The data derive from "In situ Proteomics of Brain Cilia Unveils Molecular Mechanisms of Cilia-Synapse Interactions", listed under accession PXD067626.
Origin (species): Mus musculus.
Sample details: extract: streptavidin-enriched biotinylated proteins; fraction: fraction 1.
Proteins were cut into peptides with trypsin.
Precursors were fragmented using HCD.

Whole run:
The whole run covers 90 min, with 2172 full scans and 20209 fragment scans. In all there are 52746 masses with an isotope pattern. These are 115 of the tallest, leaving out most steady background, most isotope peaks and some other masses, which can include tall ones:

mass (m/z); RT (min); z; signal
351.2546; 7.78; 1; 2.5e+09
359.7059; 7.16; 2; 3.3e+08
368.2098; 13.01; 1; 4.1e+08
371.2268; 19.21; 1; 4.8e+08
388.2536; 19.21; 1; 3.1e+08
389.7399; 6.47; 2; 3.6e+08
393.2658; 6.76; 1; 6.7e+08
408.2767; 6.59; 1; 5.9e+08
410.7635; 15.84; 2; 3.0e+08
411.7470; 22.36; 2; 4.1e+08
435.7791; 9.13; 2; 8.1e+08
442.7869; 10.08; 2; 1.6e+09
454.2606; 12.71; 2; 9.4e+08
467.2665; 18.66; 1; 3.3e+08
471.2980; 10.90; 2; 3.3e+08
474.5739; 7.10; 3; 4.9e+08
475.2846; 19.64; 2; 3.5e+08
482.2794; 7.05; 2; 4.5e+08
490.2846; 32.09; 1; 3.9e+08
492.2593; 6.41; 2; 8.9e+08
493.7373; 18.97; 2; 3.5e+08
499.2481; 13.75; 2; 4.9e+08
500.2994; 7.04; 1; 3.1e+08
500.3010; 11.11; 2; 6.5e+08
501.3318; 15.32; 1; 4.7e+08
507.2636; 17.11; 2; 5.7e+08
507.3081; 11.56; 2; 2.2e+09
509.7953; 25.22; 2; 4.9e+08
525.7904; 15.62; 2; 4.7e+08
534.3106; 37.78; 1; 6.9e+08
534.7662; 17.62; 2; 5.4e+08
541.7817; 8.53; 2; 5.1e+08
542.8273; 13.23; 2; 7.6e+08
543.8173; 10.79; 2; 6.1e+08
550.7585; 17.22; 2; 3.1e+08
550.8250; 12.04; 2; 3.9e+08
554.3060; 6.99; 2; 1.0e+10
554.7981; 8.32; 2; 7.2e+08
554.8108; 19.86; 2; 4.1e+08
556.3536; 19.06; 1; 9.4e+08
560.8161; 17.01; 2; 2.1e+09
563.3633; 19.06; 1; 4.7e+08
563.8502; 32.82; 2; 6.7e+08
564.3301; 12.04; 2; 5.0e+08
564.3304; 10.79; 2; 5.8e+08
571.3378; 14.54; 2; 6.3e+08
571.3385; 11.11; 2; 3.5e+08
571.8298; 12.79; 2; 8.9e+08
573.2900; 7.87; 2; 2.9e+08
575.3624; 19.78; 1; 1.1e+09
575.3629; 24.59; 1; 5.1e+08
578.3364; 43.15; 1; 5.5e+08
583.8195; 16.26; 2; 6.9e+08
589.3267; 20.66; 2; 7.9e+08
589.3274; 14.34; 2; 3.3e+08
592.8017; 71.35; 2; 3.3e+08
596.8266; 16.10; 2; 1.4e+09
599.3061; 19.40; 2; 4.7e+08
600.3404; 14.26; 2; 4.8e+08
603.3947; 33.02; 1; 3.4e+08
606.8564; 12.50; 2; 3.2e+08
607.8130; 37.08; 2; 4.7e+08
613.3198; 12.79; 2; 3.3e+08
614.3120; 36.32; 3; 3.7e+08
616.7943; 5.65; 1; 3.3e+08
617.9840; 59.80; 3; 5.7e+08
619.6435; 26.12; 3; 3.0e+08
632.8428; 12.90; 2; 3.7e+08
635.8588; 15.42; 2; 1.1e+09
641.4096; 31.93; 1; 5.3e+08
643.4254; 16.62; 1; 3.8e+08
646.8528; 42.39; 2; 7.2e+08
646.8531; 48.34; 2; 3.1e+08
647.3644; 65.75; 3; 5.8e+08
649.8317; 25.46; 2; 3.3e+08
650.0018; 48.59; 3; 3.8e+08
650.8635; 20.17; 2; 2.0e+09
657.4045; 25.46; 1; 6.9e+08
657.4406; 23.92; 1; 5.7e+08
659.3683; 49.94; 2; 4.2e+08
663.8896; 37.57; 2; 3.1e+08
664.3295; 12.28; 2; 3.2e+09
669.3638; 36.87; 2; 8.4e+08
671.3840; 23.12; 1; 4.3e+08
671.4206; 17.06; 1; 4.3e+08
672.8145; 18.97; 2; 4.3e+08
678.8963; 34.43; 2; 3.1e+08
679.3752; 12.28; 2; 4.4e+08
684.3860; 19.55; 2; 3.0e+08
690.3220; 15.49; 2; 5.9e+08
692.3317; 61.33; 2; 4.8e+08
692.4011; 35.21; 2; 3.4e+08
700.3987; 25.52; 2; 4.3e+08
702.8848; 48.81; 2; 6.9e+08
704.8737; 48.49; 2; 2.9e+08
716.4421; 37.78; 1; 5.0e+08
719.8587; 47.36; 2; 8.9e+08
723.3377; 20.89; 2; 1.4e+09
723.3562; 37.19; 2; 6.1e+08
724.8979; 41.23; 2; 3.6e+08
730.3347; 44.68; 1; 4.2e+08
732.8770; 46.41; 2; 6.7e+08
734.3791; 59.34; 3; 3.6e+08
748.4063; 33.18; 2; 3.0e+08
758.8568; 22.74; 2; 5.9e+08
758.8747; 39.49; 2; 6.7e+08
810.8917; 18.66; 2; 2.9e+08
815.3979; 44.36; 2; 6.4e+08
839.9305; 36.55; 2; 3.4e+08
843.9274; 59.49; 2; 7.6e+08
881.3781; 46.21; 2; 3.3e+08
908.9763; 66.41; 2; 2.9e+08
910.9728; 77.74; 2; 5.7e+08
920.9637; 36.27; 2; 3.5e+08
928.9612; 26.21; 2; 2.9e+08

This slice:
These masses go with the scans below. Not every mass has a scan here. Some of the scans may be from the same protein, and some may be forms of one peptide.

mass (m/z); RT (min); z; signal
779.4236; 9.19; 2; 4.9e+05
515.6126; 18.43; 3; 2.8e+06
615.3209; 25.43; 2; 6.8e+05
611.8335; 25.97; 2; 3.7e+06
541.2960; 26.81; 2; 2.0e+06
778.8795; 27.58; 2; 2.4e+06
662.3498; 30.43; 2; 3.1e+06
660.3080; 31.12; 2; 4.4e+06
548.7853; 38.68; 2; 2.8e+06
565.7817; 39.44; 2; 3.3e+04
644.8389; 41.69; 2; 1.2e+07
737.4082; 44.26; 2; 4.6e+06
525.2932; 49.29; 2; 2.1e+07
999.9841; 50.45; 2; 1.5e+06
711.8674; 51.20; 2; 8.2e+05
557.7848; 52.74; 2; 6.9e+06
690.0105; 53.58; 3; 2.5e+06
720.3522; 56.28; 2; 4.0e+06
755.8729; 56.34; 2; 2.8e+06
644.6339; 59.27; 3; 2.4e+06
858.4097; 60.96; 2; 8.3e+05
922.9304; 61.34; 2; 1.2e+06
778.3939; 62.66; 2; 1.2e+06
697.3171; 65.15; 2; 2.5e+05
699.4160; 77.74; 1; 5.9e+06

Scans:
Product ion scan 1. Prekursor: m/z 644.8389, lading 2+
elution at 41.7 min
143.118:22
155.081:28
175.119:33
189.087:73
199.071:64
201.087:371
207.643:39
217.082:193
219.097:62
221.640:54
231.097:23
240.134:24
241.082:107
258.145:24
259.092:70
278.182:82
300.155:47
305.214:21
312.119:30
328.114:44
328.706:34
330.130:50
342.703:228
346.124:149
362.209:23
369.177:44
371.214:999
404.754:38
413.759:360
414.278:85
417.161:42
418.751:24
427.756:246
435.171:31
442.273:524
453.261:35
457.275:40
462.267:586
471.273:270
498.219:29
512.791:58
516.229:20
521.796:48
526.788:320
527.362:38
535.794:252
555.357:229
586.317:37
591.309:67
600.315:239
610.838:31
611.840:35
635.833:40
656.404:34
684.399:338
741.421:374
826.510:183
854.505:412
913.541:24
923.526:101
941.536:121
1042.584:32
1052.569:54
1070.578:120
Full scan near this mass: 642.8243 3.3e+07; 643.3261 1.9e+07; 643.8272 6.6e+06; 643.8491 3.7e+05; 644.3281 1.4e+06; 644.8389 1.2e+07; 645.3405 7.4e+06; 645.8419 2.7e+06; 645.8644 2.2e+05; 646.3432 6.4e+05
Assigned peaks: y2 = 219.097; y4 = 435.171; b1 = 442.273; b2 = 555.357; b3 = 684.399; b4 = 741.421; b4^2+ = 371.214; b5 = 854.505; b5^2+ = 427.756; b6 = 941.536; b6^2+ = 471.273; b7 = 1070.578; b7^2+ = 535.794; b8^2+ = 600.315; y2-H2O = 201.087; y3-H2O = 330.130; y4-H2O = 417.161; b4-H2O^2+ = 362.209; b5-H2O^2+ = 418.751; b6-H2O = 923.526; b6-H2O^2+ = 462.267; b7-H2O = 1052.569; b7-H2O^2+ = 526.788; b8-H2O^2+ = 591.309; a1 = 414.278; a2 = 527.362; a3 = 656.404; a5 = 826.510; a6 = 913.541; a7 = 1042.584; precursor-H2O^2+ = 635.833; int(SE-CO) = 189.087; int(SE-H2O) = 199.071; int(SE) = 217.082; int(EE-CO) = 231.097; int(GLS-H2O) = 240.134; int(EE-H2O) = 241.082; int(GLS) = 258.145; int(EE) = 259.092; int(LEG) = 300.155; int(SEE-H2O) = 328.114; int(SEE) = 346.124; cleaved tag = 305.214
Rank 1: [TMTpro]-HLEGLSEEA
How sure: 0.99

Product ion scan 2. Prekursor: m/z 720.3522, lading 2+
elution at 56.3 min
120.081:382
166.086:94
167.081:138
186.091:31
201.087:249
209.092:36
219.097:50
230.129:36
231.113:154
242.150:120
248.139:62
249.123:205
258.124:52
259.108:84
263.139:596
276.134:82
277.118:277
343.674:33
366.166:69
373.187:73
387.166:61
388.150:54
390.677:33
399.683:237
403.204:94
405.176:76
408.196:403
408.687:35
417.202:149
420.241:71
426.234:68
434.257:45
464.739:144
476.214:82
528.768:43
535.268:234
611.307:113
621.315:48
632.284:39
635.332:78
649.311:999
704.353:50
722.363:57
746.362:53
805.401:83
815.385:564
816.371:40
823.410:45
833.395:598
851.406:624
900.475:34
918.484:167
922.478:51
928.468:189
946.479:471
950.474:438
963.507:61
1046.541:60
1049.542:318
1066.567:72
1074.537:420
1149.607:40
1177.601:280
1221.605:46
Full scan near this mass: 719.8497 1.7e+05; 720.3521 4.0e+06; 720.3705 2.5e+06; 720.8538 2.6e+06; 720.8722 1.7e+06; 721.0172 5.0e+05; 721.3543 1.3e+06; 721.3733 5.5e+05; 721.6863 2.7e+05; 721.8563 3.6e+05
Assigned peaks: y2 = 219.097; y3 = 366.166; b1 = 420.241; b2 = 535.268; b3 = 649.311; b4 = 746.362; b5 = 833.395; b6 = 946.479; b7 = 1074.537; b8 = 1221.605; y2-H2O = 201.087; y4-H2O = 476.214; b3-NH3 = 632.284; b5-H2O = 815.385; b5-NH3 = 816.371; b6-H2O = 928.468; a3 = 621.315; a5 = 805.401; a6 = 918.484; a7 = 1046.541; int(LQ) = 242.150; int(QF-CO) = 248.139; int(FE-CO) = 249.123; int(FE-H2O) = 259.108; int(QF) = 276.134; int(FE) = 277.118; int(QFE-H2O) = 387.166; int(QFE) = 405.176; int(PSLQ) = 426.234; imm F = 120.081
Rank 1: [TMTpro]-DDNPSLQFEA
How sure: 0.99

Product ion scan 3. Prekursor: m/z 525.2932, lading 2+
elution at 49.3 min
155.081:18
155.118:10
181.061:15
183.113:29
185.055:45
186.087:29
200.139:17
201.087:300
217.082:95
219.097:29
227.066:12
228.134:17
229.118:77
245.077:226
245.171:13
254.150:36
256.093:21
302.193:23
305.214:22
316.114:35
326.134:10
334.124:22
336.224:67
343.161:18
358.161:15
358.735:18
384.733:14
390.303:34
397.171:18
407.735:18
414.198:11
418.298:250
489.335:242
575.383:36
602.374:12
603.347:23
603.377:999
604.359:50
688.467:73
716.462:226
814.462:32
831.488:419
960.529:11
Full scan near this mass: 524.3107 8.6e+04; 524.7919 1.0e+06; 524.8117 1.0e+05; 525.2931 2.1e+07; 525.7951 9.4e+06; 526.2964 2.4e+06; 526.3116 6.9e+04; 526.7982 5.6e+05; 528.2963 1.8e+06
Assigned peaks: y2 = 219.097; y3 = 334.124; b1 = 418.298; b2 = 489.335; b3 = 603.377; b4 = 716.462; b5 = 831.488; b6 = 960.529; y2-H2O = 201.087; y3-H2O = 316.114; b5-NH3 = 814.462; a1 = 390.303; a3 = 575.383; a4 = 688.467; int(AN) = 186.087; int(NI-CO) = 200.139; int(DE-CO) = 217.082; int(DE-H2O) = 227.066; int(NI) = 228.134; int(ID) = 229.118; int(DE) = 245.077; int(NID) = 343.161; int(IDE) = 358.161; int(ANID) = 414.198; cleaved tag = 305.214
Rank 1: [TMTpro]-LANIDEA
How sure: 0.99

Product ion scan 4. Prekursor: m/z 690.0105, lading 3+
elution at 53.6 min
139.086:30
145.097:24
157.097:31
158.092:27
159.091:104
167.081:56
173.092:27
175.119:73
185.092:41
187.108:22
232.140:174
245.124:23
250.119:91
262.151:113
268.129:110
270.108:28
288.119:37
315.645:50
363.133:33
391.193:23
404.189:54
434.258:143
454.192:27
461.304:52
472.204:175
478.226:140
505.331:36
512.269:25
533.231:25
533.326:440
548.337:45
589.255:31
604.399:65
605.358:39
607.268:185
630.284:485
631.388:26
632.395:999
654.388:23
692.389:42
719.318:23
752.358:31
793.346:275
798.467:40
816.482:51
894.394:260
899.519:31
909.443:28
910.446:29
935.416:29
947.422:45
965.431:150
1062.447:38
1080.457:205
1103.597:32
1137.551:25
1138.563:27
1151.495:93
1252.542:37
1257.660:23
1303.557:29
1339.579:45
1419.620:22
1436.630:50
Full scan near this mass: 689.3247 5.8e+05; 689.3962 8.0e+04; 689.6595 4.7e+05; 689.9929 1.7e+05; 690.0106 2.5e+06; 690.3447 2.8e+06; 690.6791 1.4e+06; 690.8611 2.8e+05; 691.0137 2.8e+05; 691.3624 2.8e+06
Assigned peaks: y1 = 175.119; y2 = 262.151; y3 = 391.193; y4 = 478.226; y5 = 607.268; y6 = 793.346; y7 = 894.394; y8 = 965.431; y9 = 1080.457; y10 = 1151.495; y11 = 1252.542; y12 = 1339.579; y13 = 1436.630; b1 = 434.258; b2 = 533.326; b3 = 632.395; b5 = 816.482; b8 = 1103.597; y1-NH3 = 158.092; y2-NH3 = 245.124; y5-H2O = 589.255; y8-H2O = 947.422; y9-H2O = 1062.447; b5-H2O = 798.467; b6-H2O = 899.519; b10-H2O = 1257.660; a2 = 505.331; a3 = 604.399; int(TA-CO) = 145.097; int(PS-CO) = 157.097; int(PS-H2O) = 167.081; int(TA) = 173.092; int(PS) = 185.092; int(TAD-H2O) = 270.108; int(TAD) = 288.119; int(PSTAD) = 472.204; imm W = 159.091
Rank 1: [TMTpro]-EVVPSTADATWESESR
How sure: 0.99

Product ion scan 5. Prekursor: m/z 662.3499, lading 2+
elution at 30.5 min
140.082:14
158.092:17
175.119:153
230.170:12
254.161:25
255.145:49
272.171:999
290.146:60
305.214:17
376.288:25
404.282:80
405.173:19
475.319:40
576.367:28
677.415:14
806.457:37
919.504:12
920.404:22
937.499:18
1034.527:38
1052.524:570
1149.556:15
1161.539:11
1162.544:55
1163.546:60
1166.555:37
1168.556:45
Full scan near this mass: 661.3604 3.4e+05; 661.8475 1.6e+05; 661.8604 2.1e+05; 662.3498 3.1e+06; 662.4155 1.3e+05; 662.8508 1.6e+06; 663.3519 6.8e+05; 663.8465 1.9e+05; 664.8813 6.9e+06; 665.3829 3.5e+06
Assigned peaks: y1 = 175.119; y2 = 272.171; b1 = 404.282; b2 = 475.319; b3 = 576.367; b4 = 677.415; b5 = 806.457; b6 = 937.499; b7 = 1052.524; y1-NH3 = 158.092; y2-H2O = 254.161; y2-NH3 = 255.145; a1 = 376.288; cleaved tag = 305.214
Rank 1: [TMTpro]-VATTEMDPR
How sure: 0.99
Another precursor seems to contribute: [TMTpro]-VSLAEDDDR, charge 2, m/z 662.34; its peaks: y2 = 290.146; y3 = 405.173; b6 = 919.504; b7 = 1034.527; b8 = 1149.556

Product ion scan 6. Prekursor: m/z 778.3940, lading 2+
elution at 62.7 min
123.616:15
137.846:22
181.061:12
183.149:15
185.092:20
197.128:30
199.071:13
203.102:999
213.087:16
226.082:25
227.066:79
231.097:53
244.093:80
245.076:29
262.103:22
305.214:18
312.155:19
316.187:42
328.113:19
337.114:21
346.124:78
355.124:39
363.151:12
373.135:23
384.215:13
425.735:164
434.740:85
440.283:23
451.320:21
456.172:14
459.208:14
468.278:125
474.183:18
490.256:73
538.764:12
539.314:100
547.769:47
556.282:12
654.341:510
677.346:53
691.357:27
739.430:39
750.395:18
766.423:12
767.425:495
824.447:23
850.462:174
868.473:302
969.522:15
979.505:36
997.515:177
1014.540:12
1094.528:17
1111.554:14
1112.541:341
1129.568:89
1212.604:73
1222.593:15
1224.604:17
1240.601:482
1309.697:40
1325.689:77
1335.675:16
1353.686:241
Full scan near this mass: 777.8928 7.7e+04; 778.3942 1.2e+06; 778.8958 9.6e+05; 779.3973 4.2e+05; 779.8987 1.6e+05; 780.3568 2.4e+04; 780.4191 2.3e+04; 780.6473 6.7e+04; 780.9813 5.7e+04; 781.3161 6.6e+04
Assigned peaks: y2 = 203.102; y3 = 316.187; b1 = 468.278; b2 = 539.314; b3 = 654.341; b4 = 767.425; b5 = 868.473; b6 = 997.515; b7 = 1112.541; b8 = 1240.601; b9 = 1353.686; y2-H2O = 185.092; b5-H2O = 850.462; b6-H2O = 979.505; b7-H2O = 1094.528; b8-H2O = 1222.593; b9-H2O = 1335.675; a1 = 440.283; a4 = 739.430; a6 = 969.522; a8 = 1212.604; a9 = 1325.689; int(TE-H2O) = 213.087; int(ED-H2O) = 227.066; int(TE) = 231.097; int(DQ) = 244.093; int(ED) = 245.076; int(TED-H2O) = 328.113; int(TED) = 346.124; int(EDQ-H2O) = 355.124; int(EDQ) = 373.135; int(DLTE) = 459.208; int(TEDQ) = 474.183; cleaved tag = 305.214
Rank 1: [TMTpro]-YADLTEDQLPS
How sure: 0.99

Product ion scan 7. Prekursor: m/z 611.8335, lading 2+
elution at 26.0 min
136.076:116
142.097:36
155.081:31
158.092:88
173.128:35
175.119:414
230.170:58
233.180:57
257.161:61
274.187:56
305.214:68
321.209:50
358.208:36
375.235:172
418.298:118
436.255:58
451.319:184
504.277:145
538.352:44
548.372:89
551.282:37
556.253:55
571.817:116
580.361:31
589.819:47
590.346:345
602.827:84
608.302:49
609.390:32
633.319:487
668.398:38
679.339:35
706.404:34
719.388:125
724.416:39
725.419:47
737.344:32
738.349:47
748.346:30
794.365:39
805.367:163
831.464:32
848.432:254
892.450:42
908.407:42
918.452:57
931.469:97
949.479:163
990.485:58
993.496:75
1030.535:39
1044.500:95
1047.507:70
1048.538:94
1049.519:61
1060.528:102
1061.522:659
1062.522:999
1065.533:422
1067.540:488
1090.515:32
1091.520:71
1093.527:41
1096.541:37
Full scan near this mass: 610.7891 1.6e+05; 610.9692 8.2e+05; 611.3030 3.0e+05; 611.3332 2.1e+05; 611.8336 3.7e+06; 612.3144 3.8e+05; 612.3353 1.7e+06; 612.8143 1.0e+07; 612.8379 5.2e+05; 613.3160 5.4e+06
Assigned peaks: y1 = 175.119; y2 = 274.187; y3 = 375.235; y4 = 504.277; y5 = 633.319; y6 = 748.346; y7 = 805.367; b1 = 418.298; b3 = 590.346; b4 = 719.388; b5 = 848.432; b6 = 949.479; b7 = 1048.538; y1-NH3 = 158.092; y2-NH3 = 257.161; y3-NH3 = 358.208; b6-H2O = 931.469; b7-H2O = 1030.535; precursor-H2O^2+ = 602.827; cleaved tag = 305.214
Rank 1: [TMTpro]-LGDEETVR
How sure: 0.99

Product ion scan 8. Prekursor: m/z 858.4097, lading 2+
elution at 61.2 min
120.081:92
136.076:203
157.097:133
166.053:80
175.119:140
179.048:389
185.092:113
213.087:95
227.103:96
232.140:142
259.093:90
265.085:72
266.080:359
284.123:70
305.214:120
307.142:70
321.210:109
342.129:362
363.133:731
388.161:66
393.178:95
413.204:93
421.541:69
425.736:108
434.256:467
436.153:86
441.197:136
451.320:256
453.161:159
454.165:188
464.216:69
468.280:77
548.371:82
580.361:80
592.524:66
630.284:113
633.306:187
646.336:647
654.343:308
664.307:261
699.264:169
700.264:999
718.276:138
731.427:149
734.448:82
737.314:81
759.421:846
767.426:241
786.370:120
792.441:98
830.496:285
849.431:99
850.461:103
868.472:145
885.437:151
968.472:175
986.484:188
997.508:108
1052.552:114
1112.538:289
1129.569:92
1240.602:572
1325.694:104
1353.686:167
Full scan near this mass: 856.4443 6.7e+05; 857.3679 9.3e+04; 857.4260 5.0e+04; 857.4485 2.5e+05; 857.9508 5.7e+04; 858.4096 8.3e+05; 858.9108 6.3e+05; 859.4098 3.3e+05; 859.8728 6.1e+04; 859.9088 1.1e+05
Against scan 6, this peptide measures about 160.03 Da heavier. Shared peaks include that scan's b1, b3, b4, b5, b6, b7, b8 and b9. Shifted by that mass: that scan's y2 to 363.133 (y3 here).
Assigned peaks: y1 = 179.048; y2 = 266.080; y3 = 363.133; b1 = 468.280; b3 = 654.343; b4 = 767.426; b5 = 868.472; b6 = 997.508; b7 = 1112.538; b8 = 1240.602; b9 = 1353.686; b5-H2O = 850.461; a9 = 1325.694; imm Y = 136.076; cleaved tag = 305.214
Rank 1: [TMTpro]-YADLTEDQLPSC[Carbamidomethyl]
How sure: 0.99

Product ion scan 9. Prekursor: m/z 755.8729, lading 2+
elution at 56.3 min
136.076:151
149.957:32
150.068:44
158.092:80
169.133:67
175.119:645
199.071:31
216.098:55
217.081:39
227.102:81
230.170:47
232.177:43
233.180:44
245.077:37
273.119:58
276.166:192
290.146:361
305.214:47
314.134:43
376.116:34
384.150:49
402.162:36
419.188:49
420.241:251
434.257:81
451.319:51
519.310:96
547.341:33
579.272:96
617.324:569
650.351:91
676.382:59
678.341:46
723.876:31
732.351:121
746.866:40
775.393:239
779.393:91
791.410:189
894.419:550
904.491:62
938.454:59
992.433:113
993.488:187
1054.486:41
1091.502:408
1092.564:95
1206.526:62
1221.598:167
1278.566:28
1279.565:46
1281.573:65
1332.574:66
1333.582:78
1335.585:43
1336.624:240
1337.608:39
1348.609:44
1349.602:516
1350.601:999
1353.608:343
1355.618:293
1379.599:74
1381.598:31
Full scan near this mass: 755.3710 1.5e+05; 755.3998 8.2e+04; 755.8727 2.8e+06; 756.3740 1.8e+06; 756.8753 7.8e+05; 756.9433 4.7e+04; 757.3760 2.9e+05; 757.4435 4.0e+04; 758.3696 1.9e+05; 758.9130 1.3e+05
Assigned peaks: y1 = 175.119; y2 = 290.146; y3 = 419.188; y5 = 617.324; y6 = 732.351; y8 = 992.433; y9 = 1091.502; b1 = 420.241; b2 = 519.310; b3 = 650.351; b4 = 779.393; b5 = 894.419; b6 = 993.488; b7 = 1092.564; b8 = 1221.598; b9 = 1336.624; y1-NH3 = 158.092; y2-NH3 = 273.119; y3-NH3 = 402.162; precursor-H2O^2+ = 746.866; int(ED-CO) = 217.081; int(ED) = 245.077; int(MED) = 376.116; cleaved tag = 305.214
Rank 1: [TMTpro]-DVMEDVVEDR
How sure: 0.99

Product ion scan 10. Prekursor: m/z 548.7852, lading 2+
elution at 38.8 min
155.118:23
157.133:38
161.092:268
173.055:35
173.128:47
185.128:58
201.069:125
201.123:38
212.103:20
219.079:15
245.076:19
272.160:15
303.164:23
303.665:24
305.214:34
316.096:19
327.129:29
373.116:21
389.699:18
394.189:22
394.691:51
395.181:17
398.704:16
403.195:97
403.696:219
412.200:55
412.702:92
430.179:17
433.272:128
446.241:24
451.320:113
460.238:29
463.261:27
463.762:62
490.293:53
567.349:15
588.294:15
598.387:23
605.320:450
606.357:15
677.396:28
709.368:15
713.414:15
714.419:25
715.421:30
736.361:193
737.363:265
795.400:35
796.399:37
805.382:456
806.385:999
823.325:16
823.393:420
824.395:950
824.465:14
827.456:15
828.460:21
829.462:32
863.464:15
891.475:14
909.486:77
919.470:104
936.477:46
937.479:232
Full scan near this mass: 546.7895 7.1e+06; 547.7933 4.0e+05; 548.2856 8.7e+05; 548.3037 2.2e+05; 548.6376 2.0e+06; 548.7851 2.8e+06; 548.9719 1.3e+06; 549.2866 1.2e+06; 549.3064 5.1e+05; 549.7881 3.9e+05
Assigned peaks: y2 = 161.092; b1 = 433.272; b2 = 490.293; b3 = 605.320; b4 = 736.361; b5 = 823.393; b6 = 936.477; b3-NH3 = 588.294; b5-H2O = 805.382; a5 = 795.400; int(SLA) = 272.160; cleaved tag = 305.214
Rank 1: [TMTpro]-QGDMSLAA
How sure: 0.99

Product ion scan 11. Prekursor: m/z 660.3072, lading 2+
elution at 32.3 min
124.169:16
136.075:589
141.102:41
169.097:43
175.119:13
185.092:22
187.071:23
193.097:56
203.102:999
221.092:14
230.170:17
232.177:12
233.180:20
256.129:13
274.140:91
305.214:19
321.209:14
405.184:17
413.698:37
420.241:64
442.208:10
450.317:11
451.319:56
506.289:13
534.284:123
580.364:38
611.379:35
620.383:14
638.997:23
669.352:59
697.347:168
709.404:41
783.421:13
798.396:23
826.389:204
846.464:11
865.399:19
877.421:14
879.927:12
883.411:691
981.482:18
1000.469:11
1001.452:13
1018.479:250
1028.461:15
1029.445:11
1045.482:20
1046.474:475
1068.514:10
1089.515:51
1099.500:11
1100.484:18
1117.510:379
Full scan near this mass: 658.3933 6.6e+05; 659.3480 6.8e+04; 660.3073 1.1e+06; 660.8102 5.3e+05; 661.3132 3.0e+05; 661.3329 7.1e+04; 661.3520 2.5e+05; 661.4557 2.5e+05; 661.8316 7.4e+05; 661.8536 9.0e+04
Assigned peaks: y2 = 203.102; y3 = 274.140; b1 = 420.241; b2 = 534.284; b3 = 697.347; b4 = 826.389; b5 = 883.411; b6 = 1046.474; b7 = 1117.510; y2-H2O = 185.092; y3-H2O = 256.129; b5-H2O = 865.399; b6-H2O = 1028.461; b6-NH3 = 1029.445; b7-H2O = 1099.500; b7-NH3 = 1100.484; a2 = 506.289; a3 = 669.352; a4 = 798.396; a6 = 1018.479; a7 = 1089.515; int(AP-CO) = 141.102; int(AP) = 169.097; int(EG) = 187.071; int(GY-CO) = 193.097; int(GY) = 221.092; imm Y = 136.075; cleaved tag = 305.214
Rank 1: [TMTpro]-DNYEGYAPS
How sure: 0.99

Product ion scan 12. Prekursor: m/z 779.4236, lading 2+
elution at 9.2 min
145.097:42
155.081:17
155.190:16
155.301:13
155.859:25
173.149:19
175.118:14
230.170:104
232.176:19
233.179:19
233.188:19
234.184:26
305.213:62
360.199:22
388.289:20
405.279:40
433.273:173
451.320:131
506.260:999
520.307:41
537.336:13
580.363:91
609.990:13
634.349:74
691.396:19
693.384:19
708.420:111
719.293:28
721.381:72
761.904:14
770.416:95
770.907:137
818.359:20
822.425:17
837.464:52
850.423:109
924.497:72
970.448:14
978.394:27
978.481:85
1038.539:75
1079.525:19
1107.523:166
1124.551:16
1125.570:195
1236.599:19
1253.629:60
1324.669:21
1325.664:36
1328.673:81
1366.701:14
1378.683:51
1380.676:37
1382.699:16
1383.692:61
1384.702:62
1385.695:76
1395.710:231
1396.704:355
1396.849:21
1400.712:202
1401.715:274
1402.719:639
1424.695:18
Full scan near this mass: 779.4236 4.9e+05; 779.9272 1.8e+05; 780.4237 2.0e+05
Assigned peaks: y1 = 451.320; y2 = 580.363; y3 = 708.420; y4 = 837.464; y5 = 924.497; y6 = 1038.539; y7 = 1125.570; b1 = 433.273; b2 = 520.307; b3 = 634.349; b4 = 721.381; b5 = 850.423; b6 = 978.481; b7 = 1107.523; y3-NH3 = 691.396; a1 = 405.279; a4 = 693.384; a5 = 822.425; a7 = 1079.525; precursor-H2O^2+ = 770.416; precursor-NH3^2+ = 770.907; cleaved tag = 305.213
Rank 1: [TMTpro]-QSNSEQEK[TMTpro]
How sure: 0.99

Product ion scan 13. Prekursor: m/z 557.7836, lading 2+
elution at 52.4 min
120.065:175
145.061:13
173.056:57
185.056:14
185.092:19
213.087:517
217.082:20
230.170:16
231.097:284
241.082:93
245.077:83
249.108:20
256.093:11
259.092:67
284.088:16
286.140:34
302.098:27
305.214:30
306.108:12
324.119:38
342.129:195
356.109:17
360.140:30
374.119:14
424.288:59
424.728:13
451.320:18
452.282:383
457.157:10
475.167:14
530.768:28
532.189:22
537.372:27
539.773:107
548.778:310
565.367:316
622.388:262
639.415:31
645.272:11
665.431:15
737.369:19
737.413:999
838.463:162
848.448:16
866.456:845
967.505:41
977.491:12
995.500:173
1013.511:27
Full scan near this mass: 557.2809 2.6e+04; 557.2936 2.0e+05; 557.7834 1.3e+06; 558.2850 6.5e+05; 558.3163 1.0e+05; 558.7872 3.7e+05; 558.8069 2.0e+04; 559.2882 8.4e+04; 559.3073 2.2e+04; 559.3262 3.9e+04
Assigned peaks: y1 = 120.065; y2 = 249.108; b1 = 452.282; b2 = 565.367; b3 = 622.388; b4 = 737.413; b5 = 866.456; b6 = 995.500; y2-H2O = 231.097; y3-H2O = 360.140; y4-H2O = 475.167; y5-H2O = 532.189; y6-H2O = 645.272; b5-H2O = 848.448; b6-H2O = 977.491; a1 = 424.288; a2 = 537.372; a5 = 838.463; a6 = 967.505; precursor-H2O^2+ = 548.778; int(GD-CO) = 145.061; int(GD) = 173.056; int(DE-CO) = 217.082; int(EE-H2O) = 241.082; int(DE) = 245.077; int(EE) = 259.092; int(GDE-H2O) = 284.088; int(LGD) = 286.140; int(GDE) = 302.098; int(DEE-H2O) = 356.109; int(DEE) = 374.119; cleaved tag = 305.214
Rank 1: [TMTpro]-FLGDEET
How sure: 0.99

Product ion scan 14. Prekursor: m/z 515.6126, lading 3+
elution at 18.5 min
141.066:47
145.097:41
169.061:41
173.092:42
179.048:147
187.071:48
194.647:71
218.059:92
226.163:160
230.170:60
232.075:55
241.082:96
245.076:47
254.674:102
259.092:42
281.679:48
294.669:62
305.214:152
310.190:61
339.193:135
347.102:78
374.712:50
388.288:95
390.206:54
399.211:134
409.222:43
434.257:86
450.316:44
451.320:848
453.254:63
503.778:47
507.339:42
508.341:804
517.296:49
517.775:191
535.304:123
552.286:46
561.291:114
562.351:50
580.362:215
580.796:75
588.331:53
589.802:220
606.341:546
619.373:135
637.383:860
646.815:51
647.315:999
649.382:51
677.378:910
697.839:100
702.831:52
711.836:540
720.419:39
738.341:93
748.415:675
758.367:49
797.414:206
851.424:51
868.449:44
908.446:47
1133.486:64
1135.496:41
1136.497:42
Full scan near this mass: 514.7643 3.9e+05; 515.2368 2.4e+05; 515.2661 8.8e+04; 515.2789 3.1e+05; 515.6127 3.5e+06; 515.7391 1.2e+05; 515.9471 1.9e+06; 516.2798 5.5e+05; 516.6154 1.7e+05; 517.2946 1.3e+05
Assigned peaks: y1 = 451.320; y1^2+ = 226.163; y2 = 580.362; y3 = 637.383; y4 = 797.414; y4^2+ = 399.211; y5 = 868.449; b1 = 434.257; b2 = 535.304; b3 = 606.341; b4 = 677.378; b5 = 748.415; b6 = 908.446; y2-H2O = 562.351; y2-H2O^2+ = 281.679; y3-H2O = 619.373; y3-H2O^2+ = 310.190; y4-H2O^2+ = 390.206; y5-NH3 = 851.424; b2-H2O = 517.296; b3-H2O = 588.331; a4 = 649.382; a5 = 720.419; int(TA-CO) = 145.097; int(GE-H2O) = 169.061; int(TA) = 173.092; int(GE) = 187.071; int(C[Carbamidomethyl]G) = 218.059; int(AC[Carbamidomethyl]) = 232.075; int(C[Carbamidomethyl]GE) = 347.102; cleaved tag = 305.214
Rank 1: [TMTpro]-ETAAAC[Carbamidomethyl]GEK[TMTpro]
How sure: 0.99

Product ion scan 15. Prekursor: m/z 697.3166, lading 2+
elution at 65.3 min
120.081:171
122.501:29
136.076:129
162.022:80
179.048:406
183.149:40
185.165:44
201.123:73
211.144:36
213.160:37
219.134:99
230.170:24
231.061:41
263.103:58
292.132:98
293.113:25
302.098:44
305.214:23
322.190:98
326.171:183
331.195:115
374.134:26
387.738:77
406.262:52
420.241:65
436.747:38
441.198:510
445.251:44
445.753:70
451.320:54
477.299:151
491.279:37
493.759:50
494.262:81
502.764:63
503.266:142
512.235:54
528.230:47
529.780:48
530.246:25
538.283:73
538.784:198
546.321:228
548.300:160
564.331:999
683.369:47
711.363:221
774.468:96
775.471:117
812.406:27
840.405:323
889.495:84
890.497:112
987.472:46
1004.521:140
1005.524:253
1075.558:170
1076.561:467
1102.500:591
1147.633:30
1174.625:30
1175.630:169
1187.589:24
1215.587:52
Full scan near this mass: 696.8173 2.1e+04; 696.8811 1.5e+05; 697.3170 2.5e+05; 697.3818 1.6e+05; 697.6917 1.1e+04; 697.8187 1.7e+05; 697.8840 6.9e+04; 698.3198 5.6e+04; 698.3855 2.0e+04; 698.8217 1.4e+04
Assigned peaks: y1 = 179.048; y2 = 292.132; b1 = 420.241; b2 = 491.279; b3 = 548.300; b4 = 711.363; b5 = 840.405; b6 = 987.472; b7 = 1102.500; b8 = 1215.587; a4 = 683.369; a5 = 812.406; a8 = 1187.589; imm F = 120.081; imm Y = 136.076; cleaved tag = 305.214
Rank 1: [TMTpro]-DAGYEFDIC[Carbamidomethyl]
How sure: 0.99

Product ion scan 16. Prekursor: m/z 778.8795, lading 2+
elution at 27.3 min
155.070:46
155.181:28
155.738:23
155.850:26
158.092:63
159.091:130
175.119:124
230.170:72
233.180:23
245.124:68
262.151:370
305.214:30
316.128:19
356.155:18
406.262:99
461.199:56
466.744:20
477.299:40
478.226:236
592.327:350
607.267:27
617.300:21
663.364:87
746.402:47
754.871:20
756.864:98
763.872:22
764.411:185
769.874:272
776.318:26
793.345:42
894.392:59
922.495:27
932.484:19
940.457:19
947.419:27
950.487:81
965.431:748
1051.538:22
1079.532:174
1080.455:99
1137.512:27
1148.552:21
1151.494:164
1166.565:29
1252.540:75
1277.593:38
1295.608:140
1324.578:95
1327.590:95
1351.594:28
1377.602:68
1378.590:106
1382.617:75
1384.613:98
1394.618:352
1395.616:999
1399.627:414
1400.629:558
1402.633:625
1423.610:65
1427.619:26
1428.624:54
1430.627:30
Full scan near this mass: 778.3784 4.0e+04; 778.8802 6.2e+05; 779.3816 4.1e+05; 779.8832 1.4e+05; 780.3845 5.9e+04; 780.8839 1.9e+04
Against scan 4, the neutral mass is about 511.27 Da lighter. Shared peaks include scan 4's y2, y4, y5, y6, y7, y8, y9 and y10. Shifted by that mass: scan 4's b8 to 592.327 (b3 here).
Assigned peaks: y1 = 175.119; y2 = 262.151; y4 = 478.226; y5 = 607.267; y6 = 793.345; y7 = 894.392; y8 = 965.431; y9 = 1080.455; y10 = 1151.494; b1 = 406.262; b2 = 477.299; b3 = 592.327; b4 = 663.364; b5 = 764.411; b6 = 950.487; b7 = 1079.532; b8 = 1166.565; b9 = 1295.608; y1-NH3 = 158.092; y2-NH3 = 245.124; y4-NH3 = 461.199; y6-NH3 = 776.318; y8-H2O = 947.419; b5-H2O = 746.402; b6-H2O = 932.484; b8-H2O = 1148.552; b9-H2O = 1277.593; a6 = 922.495; a7 = 1051.538; precursor-H2O^2+ = 769.874; int(WE) = 316.128; imm W = 159.091; cleaved tag = 305.214
Rank 1: [TMTpro]-TADATWESESR
How sure: 0.99

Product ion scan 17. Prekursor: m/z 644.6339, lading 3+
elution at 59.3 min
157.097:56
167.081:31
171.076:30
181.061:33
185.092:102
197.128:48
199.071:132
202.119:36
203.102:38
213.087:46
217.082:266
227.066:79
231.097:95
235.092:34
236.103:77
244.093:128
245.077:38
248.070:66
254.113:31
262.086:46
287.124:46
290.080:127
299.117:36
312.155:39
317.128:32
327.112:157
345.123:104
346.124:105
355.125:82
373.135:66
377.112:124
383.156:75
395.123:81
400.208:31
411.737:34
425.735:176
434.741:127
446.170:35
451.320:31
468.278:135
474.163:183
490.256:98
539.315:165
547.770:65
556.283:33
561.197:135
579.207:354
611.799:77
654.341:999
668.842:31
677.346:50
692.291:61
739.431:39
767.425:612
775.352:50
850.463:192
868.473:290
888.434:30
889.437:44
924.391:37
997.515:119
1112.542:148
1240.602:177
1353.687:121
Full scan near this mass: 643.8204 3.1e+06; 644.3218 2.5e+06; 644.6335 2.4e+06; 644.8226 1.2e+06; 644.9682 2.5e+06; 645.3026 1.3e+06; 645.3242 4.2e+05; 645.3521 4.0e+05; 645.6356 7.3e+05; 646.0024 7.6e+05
Compared with scan 8, the neutral mass is about 216.08 Da heavier. Recurring here: scan 8's b1, b3, b4, b5, b6, b7, b8 and b9. Shifted by that mass: that scan's y1 to 395.123 (y3 here), y3 to 579.207 (y5 here).
Assigned peaks: y2 = 235.092; y3 = 395.123; y5 = 579.207; y6 = 692.291; b1 = 468.278; b2 = 539.315; b3 = 654.341; b4 = 767.425; b5 = 868.473; b6 = 997.515; b7 = 1112.542; b8 = 1240.602; b9 = 1353.687; y2-H2O = 217.082; y3-H2O = 377.112; y5-H2O = 561.197; b5-H2O = 850.463; a4 = 739.431; int(PS-CO) = 157.097; int(PS-H2O) = 167.081; int(PS) = 185.092; int(TE-CO) = 203.102; int(TE-H2O) = 213.087; int(ED-H2O) = 227.066; int(TE) = 231.097; int(DQ) = 244.093; int(ED) = 245.077; int(SC[Carbamidomethyl]) = 248.070; int(C[Carbamidomethyl]E-CO) = 262.086; int(C[Carbamidomethyl]E) = 290.080; int(PSC[Carbamidomethyl]-H2O) = 327.112; int(PSC[Carbamidomethyl]) = 345.123; int(TED) = 346.124; int(EDQ-H2O) = 355.125; int(EDQ) = 373.135; int(PSC[Carbamidomethyl]E) = 474.163
Rank 1: [TMTpro]-YADLTEDQLPSC[Carbamidomethyl]ES
How sure: 0.99

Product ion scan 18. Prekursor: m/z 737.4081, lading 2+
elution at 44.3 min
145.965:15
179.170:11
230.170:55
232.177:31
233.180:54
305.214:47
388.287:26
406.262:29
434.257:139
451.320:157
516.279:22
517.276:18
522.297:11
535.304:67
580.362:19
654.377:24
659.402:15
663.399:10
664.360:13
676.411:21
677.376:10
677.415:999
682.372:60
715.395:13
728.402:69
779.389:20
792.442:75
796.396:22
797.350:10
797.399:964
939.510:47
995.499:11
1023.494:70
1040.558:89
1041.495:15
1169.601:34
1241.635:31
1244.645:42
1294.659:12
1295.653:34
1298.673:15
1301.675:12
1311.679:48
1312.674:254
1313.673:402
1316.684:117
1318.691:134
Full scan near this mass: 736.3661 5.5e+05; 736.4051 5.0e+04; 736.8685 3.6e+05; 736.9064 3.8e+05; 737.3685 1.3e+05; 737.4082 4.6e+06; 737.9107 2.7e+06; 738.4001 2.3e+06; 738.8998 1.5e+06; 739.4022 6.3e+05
Assigned peaks: y1 = 451.320; y2 = 580.362; y3 = 677.415; y4 = 792.442; y5 = 939.510; y6 = 1040.558; b1 = 434.257; b2 = 535.304; b3 = 682.372; b4 = 797.399; b6 = 1023.494; y3-H2O = 659.402; b3-H2O = 664.360; b4-H2O = 779.389; a1 = 406.262; a3 = 654.377; a6 = 995.499; precursor-H2O^2+ = 728.402; cleaved tag = 305.214
Rank 1: [TMTpro]-ETFDPEK[TMTpro]
How sure: 0.99

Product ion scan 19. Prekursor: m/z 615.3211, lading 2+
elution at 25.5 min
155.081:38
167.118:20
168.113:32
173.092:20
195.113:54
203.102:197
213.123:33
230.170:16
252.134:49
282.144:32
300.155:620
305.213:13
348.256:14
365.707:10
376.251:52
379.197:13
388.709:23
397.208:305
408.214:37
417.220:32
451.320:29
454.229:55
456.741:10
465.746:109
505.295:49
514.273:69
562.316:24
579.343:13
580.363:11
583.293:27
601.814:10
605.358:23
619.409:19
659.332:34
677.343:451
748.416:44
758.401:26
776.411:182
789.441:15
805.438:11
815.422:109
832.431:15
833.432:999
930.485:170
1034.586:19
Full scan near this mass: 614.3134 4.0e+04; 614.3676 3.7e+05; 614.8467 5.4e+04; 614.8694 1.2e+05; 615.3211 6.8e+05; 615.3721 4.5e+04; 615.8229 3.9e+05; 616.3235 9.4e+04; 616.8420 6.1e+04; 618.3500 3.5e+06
Assigned peaks: y2 = 203.102; y3 = 300.155; y4 = 397.208; y5 = 454.229; b1 = 376.251; b2 = 505.295; b3 = 562.316; b4 = 677.343; b5 = 776.411; b6 = 833.432; b7 = 930.485; y3-H2O = 282.144; y4-H2O = 379.197; b4-H2O = 659.332; b5-H2O = 758.401; b6-H2O = 815.422; a1 = 348.256; a5 = 748.416; a6 = 805.438; int(GP) = 155.081; int(PP-CO) = 167.118; int(PP) = 195.113; int(GPP) = 252.134; cleaved tag = 305.213
Rank 1: [TMTpro]-AEGDVGPPPS
How sure: 0.99

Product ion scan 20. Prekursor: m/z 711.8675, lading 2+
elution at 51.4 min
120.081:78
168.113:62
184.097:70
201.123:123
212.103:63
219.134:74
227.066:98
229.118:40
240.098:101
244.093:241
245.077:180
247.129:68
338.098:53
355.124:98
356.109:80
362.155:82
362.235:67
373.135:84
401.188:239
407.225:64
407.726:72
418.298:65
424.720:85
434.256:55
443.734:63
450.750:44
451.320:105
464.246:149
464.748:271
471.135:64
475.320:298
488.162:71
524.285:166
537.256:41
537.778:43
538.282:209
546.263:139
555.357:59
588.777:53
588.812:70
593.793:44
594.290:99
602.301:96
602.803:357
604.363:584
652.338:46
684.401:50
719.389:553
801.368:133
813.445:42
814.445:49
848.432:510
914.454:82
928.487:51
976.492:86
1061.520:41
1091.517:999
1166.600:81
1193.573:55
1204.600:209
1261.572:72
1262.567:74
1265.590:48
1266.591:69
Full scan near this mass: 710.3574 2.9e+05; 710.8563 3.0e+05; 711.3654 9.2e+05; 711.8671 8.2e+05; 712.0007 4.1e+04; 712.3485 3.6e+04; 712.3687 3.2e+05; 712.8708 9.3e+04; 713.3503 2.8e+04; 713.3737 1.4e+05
Assigned peaks: y2 = 219.134; b1 = 362.235; b2 = 475.320; b3 = 604.363; b4 = 719.389; b5 = 848.432; b6 = 976.492; b7 = 1091.517; b8 = 1204.600; y2-H2O = 201.123; y7-H2O = 801.368; int(ED-H2O) = 227.066; int(DL) = 229.118; int(QD) = 244.093; int(ED) = 245.077; int(DEQ-H2O) = 355.124; int(DEQ) = 373.135; int(DEQD) = 488.162
Rank 1: [TMTpro]-GIEDEQDLVT
How sure: 0.99

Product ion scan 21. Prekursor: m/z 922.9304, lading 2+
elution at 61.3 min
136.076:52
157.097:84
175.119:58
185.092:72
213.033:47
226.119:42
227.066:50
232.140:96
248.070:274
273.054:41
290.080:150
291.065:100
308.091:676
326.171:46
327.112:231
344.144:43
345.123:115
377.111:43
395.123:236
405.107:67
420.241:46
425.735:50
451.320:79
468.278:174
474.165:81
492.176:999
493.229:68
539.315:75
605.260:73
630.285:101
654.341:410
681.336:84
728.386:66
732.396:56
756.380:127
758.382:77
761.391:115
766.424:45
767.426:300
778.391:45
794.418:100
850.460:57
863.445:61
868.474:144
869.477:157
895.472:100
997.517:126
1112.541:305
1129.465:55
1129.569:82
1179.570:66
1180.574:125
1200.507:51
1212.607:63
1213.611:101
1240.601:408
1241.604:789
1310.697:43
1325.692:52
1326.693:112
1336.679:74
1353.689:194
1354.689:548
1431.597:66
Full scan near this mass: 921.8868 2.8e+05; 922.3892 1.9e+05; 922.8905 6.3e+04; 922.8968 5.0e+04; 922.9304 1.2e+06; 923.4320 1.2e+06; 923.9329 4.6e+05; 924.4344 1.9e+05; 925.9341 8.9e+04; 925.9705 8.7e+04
Against scan 17, the neutral mass is about 87.03 Da lighter. Recurring here: that scan's b2, b3, b4, b5, b6, b7, b8 and b9. Shifted by that mass: that scan's y3 to 308.091 (y2 here), y5 to 492.176 (y4 here), y6 to 605.260 (y5 here).
Assigned peaks: y2 = 308.091; y3 = 395.123; y4 = 492.176; y5 = 605.260; b1 = 468.278; b2 = 539.315; b3 = 654.341; b4 = 767.426; b5 = 868.474; b6 = 997.517; b7 = 1112.541; b8 = 1240.601; b9 = 1353.689; y2-H2O = 290.080; y3-H2O = 377.111; y4-H2O = 474.165; b5-H2O = 850.460; a8 = 1212.607; a9 = 1325.692; int(PS-CO) = 157.097; int(PS) = 185.092; int(SC[Carbamidomethyl]) = 248.070; int(PSC[Carbamidomethyl]-H2O) = 327.112; int(PSC[Carbamidomethyl]) = 345.123; imm Y = 136.076; b5 iso1 = 869.477
Rank 1: [TMTpro]-YADLTEDQLPSC[Carbamidomethyl]E
How sure: 0.99

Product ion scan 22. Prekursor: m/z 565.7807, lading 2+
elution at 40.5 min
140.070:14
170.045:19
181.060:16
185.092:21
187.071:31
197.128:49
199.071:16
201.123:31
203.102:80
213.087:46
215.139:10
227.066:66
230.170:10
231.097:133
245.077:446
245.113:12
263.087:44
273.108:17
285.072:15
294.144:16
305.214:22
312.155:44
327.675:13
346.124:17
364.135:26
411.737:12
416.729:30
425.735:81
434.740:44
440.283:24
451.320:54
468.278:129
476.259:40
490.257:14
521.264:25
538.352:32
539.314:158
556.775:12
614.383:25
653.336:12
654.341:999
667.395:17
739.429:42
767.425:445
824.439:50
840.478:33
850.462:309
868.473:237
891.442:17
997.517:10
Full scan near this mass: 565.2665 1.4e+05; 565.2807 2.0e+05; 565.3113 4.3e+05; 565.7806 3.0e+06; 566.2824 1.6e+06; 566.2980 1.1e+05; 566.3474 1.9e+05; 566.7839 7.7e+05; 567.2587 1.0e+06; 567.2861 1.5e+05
Against scan 6, this peptide measures about 425.23 Da lighter. Shared peaks include scan 6's b1, b2, b3, b4, b5 and b6.
Assigned peaks: y2 = 263.087; y3 = 364.135; b1 = 468.278; b2 = 539.314; b3 = 654.341; b4 = 767.425; b5 = 868.473; b6 = 997.517; y2-H2O = 245.077; y3-H2O = 346.124; b5-H2O = 850.462; a1 = 440.283; a4 = 739.429; a5 = 840.478; precursor-H2O^2+ = 556.775; int(AD) = 187.071; int(LT-H2O) = 197.128; int(TE-CO) = 203.102; int(TE-H2O) = 213.087; int(LT) = 215.139; int(TE) = 231.097; cleaved tag = 305.214
Rank 1: [TMTpro]-YADLTED
How sure: 0.99

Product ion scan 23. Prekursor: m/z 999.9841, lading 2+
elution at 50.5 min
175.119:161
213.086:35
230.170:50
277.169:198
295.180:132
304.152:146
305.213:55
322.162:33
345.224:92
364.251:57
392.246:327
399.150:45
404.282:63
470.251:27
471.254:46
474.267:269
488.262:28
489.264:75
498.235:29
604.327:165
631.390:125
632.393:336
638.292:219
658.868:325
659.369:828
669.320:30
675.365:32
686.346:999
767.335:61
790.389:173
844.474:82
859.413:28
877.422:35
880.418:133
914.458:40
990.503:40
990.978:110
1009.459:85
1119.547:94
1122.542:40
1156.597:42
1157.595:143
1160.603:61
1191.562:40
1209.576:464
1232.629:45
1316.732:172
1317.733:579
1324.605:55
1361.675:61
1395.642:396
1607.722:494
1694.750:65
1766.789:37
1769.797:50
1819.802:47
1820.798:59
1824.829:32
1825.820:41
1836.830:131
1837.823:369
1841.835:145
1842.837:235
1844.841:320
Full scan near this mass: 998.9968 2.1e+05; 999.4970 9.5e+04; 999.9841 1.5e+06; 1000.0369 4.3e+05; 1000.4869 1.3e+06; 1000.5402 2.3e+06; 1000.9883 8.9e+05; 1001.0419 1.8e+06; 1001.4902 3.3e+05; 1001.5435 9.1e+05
Assigned peaks: y1 = 175.119; y6 = 638.292; y7 = 767.335; y8 = 880.418; y9 = 1009.459; y10 = 1122.542; y11 = 1209.576; y12 = 1324.605; y13 = 1395.642; y15 = 1607.722; b1 = 392.246; b3 = 604.327; b4 = 675.365; b5 = 790.389; b6 = 877.422; b7 = 990.503; b8 = 1119.547; b9 = 1232.629; b10 = 1361.675; y11-H2O = 1191.562; b6-H2O = 859.413; a1 = 364.251; precursor-H2O^2+ = 990.978; int(PDAD) = 399.150; cleaved tag = 305.213
Rank 1: [TMTpro]-SPDADSIEIEGTSSMR
How sure: 0.99

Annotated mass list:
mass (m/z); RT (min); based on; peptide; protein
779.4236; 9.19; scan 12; [TMTpro]-QSNSEQEK[TMTpro]; Itih5
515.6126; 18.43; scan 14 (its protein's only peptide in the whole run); [TMTpro]-ETAAAC[Carbamidomethyl]GEK[TMTpro]; Tsn (rests on one peptide)
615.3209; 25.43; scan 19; [TMTpro]-AEGDVGPPPS; Itih5
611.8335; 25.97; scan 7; [TMTpro]-LGDEETVR; Pgam1 (or a close relative)
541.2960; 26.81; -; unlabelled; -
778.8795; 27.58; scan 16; [TMTpro]-TADATWESESR; Ncan
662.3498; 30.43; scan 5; [TMTpro]-VATTEMDPR; Epm2aip1
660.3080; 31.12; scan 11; [TMTpro]-DNYEGYAPS; Sv2b
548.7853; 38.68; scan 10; [TMTpro]-QGDMSLAA; Epm2aip1
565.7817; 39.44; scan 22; [TMTpro]-YADLTED; Pgam1
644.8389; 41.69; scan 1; [TMTpro]-HLEGLSEEA; Pgam1
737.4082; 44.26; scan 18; [TMTpro]-ETFDPEK[TMTpro]; Copa
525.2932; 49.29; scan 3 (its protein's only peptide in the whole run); [TMTpro]-LANIDEA; Rars1 (rests on one peptide)
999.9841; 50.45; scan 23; [TMTpro]-SPDADSIEIEGTSSMR; Ncan
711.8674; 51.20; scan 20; [TMTpro]-GIEDEQDLVT; Ncan
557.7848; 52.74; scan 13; [TMTpro]-FLGDEET; Pgam1 (or a close relative)
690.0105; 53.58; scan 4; [TMTpro]-EVVPSTADATWESESR; Ncan
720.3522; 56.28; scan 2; [TMTpro]-DDNPSLQFEA; Kpna3 (or a close relative)
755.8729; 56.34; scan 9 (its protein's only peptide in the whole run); [TMTpro]-DVMEDVVEDR; Stxbp2 (rests on one peptide)
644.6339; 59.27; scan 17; [TMTpro]-YADLTEDQLPSC[Carbamidomethyl]ES; Pgam1
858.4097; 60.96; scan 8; [TMTpro]-YADLTEDQLPSC[Carbamidomethyl]; Pgam1
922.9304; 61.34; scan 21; [TMTpro]-YADLTEDQLPSC[Carbamidomethyl]E; Pgam1
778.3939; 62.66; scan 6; [TMTpro]-YADLTEDQLPS; Pgam1
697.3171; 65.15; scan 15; [TMTpro]-DAGYEFDIC[Carbamidomethyl]; Pgam1
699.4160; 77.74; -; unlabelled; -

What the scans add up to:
- Scans 1, 6, 7, 8, 13, 15, 17, 21 and 22: 9 peptides of Phosphoglycerate mutase 1 (Pgam1, Q9DBJ1). These scans cover residues 47-55, 142-155, 196-204 and 232-240 of its 254 residues. 2 of the peptides could also come from a close relative.
- Scans 4, 16, 20 and 23: 4 peptides of Neurocan core protein (Ncan, P55066). These scans cover residues 144-153, 710-725 and 829-844 of its 1268 residues.
- Scans 5 and 10: 2 peptides of EPM2A-interacting protein 1 (Epm2aip1, Q8VEH5). These scans cover residues 83-90 and 587-595 of its 606 residues.
- Scans 12 and 19: 2 peptides of Inter-alpha-trypsin inhibitor heavy chain H5 (Itih5, Q8BJD1). These scans cover residues 216-225 and 591-598 of its 952 residues.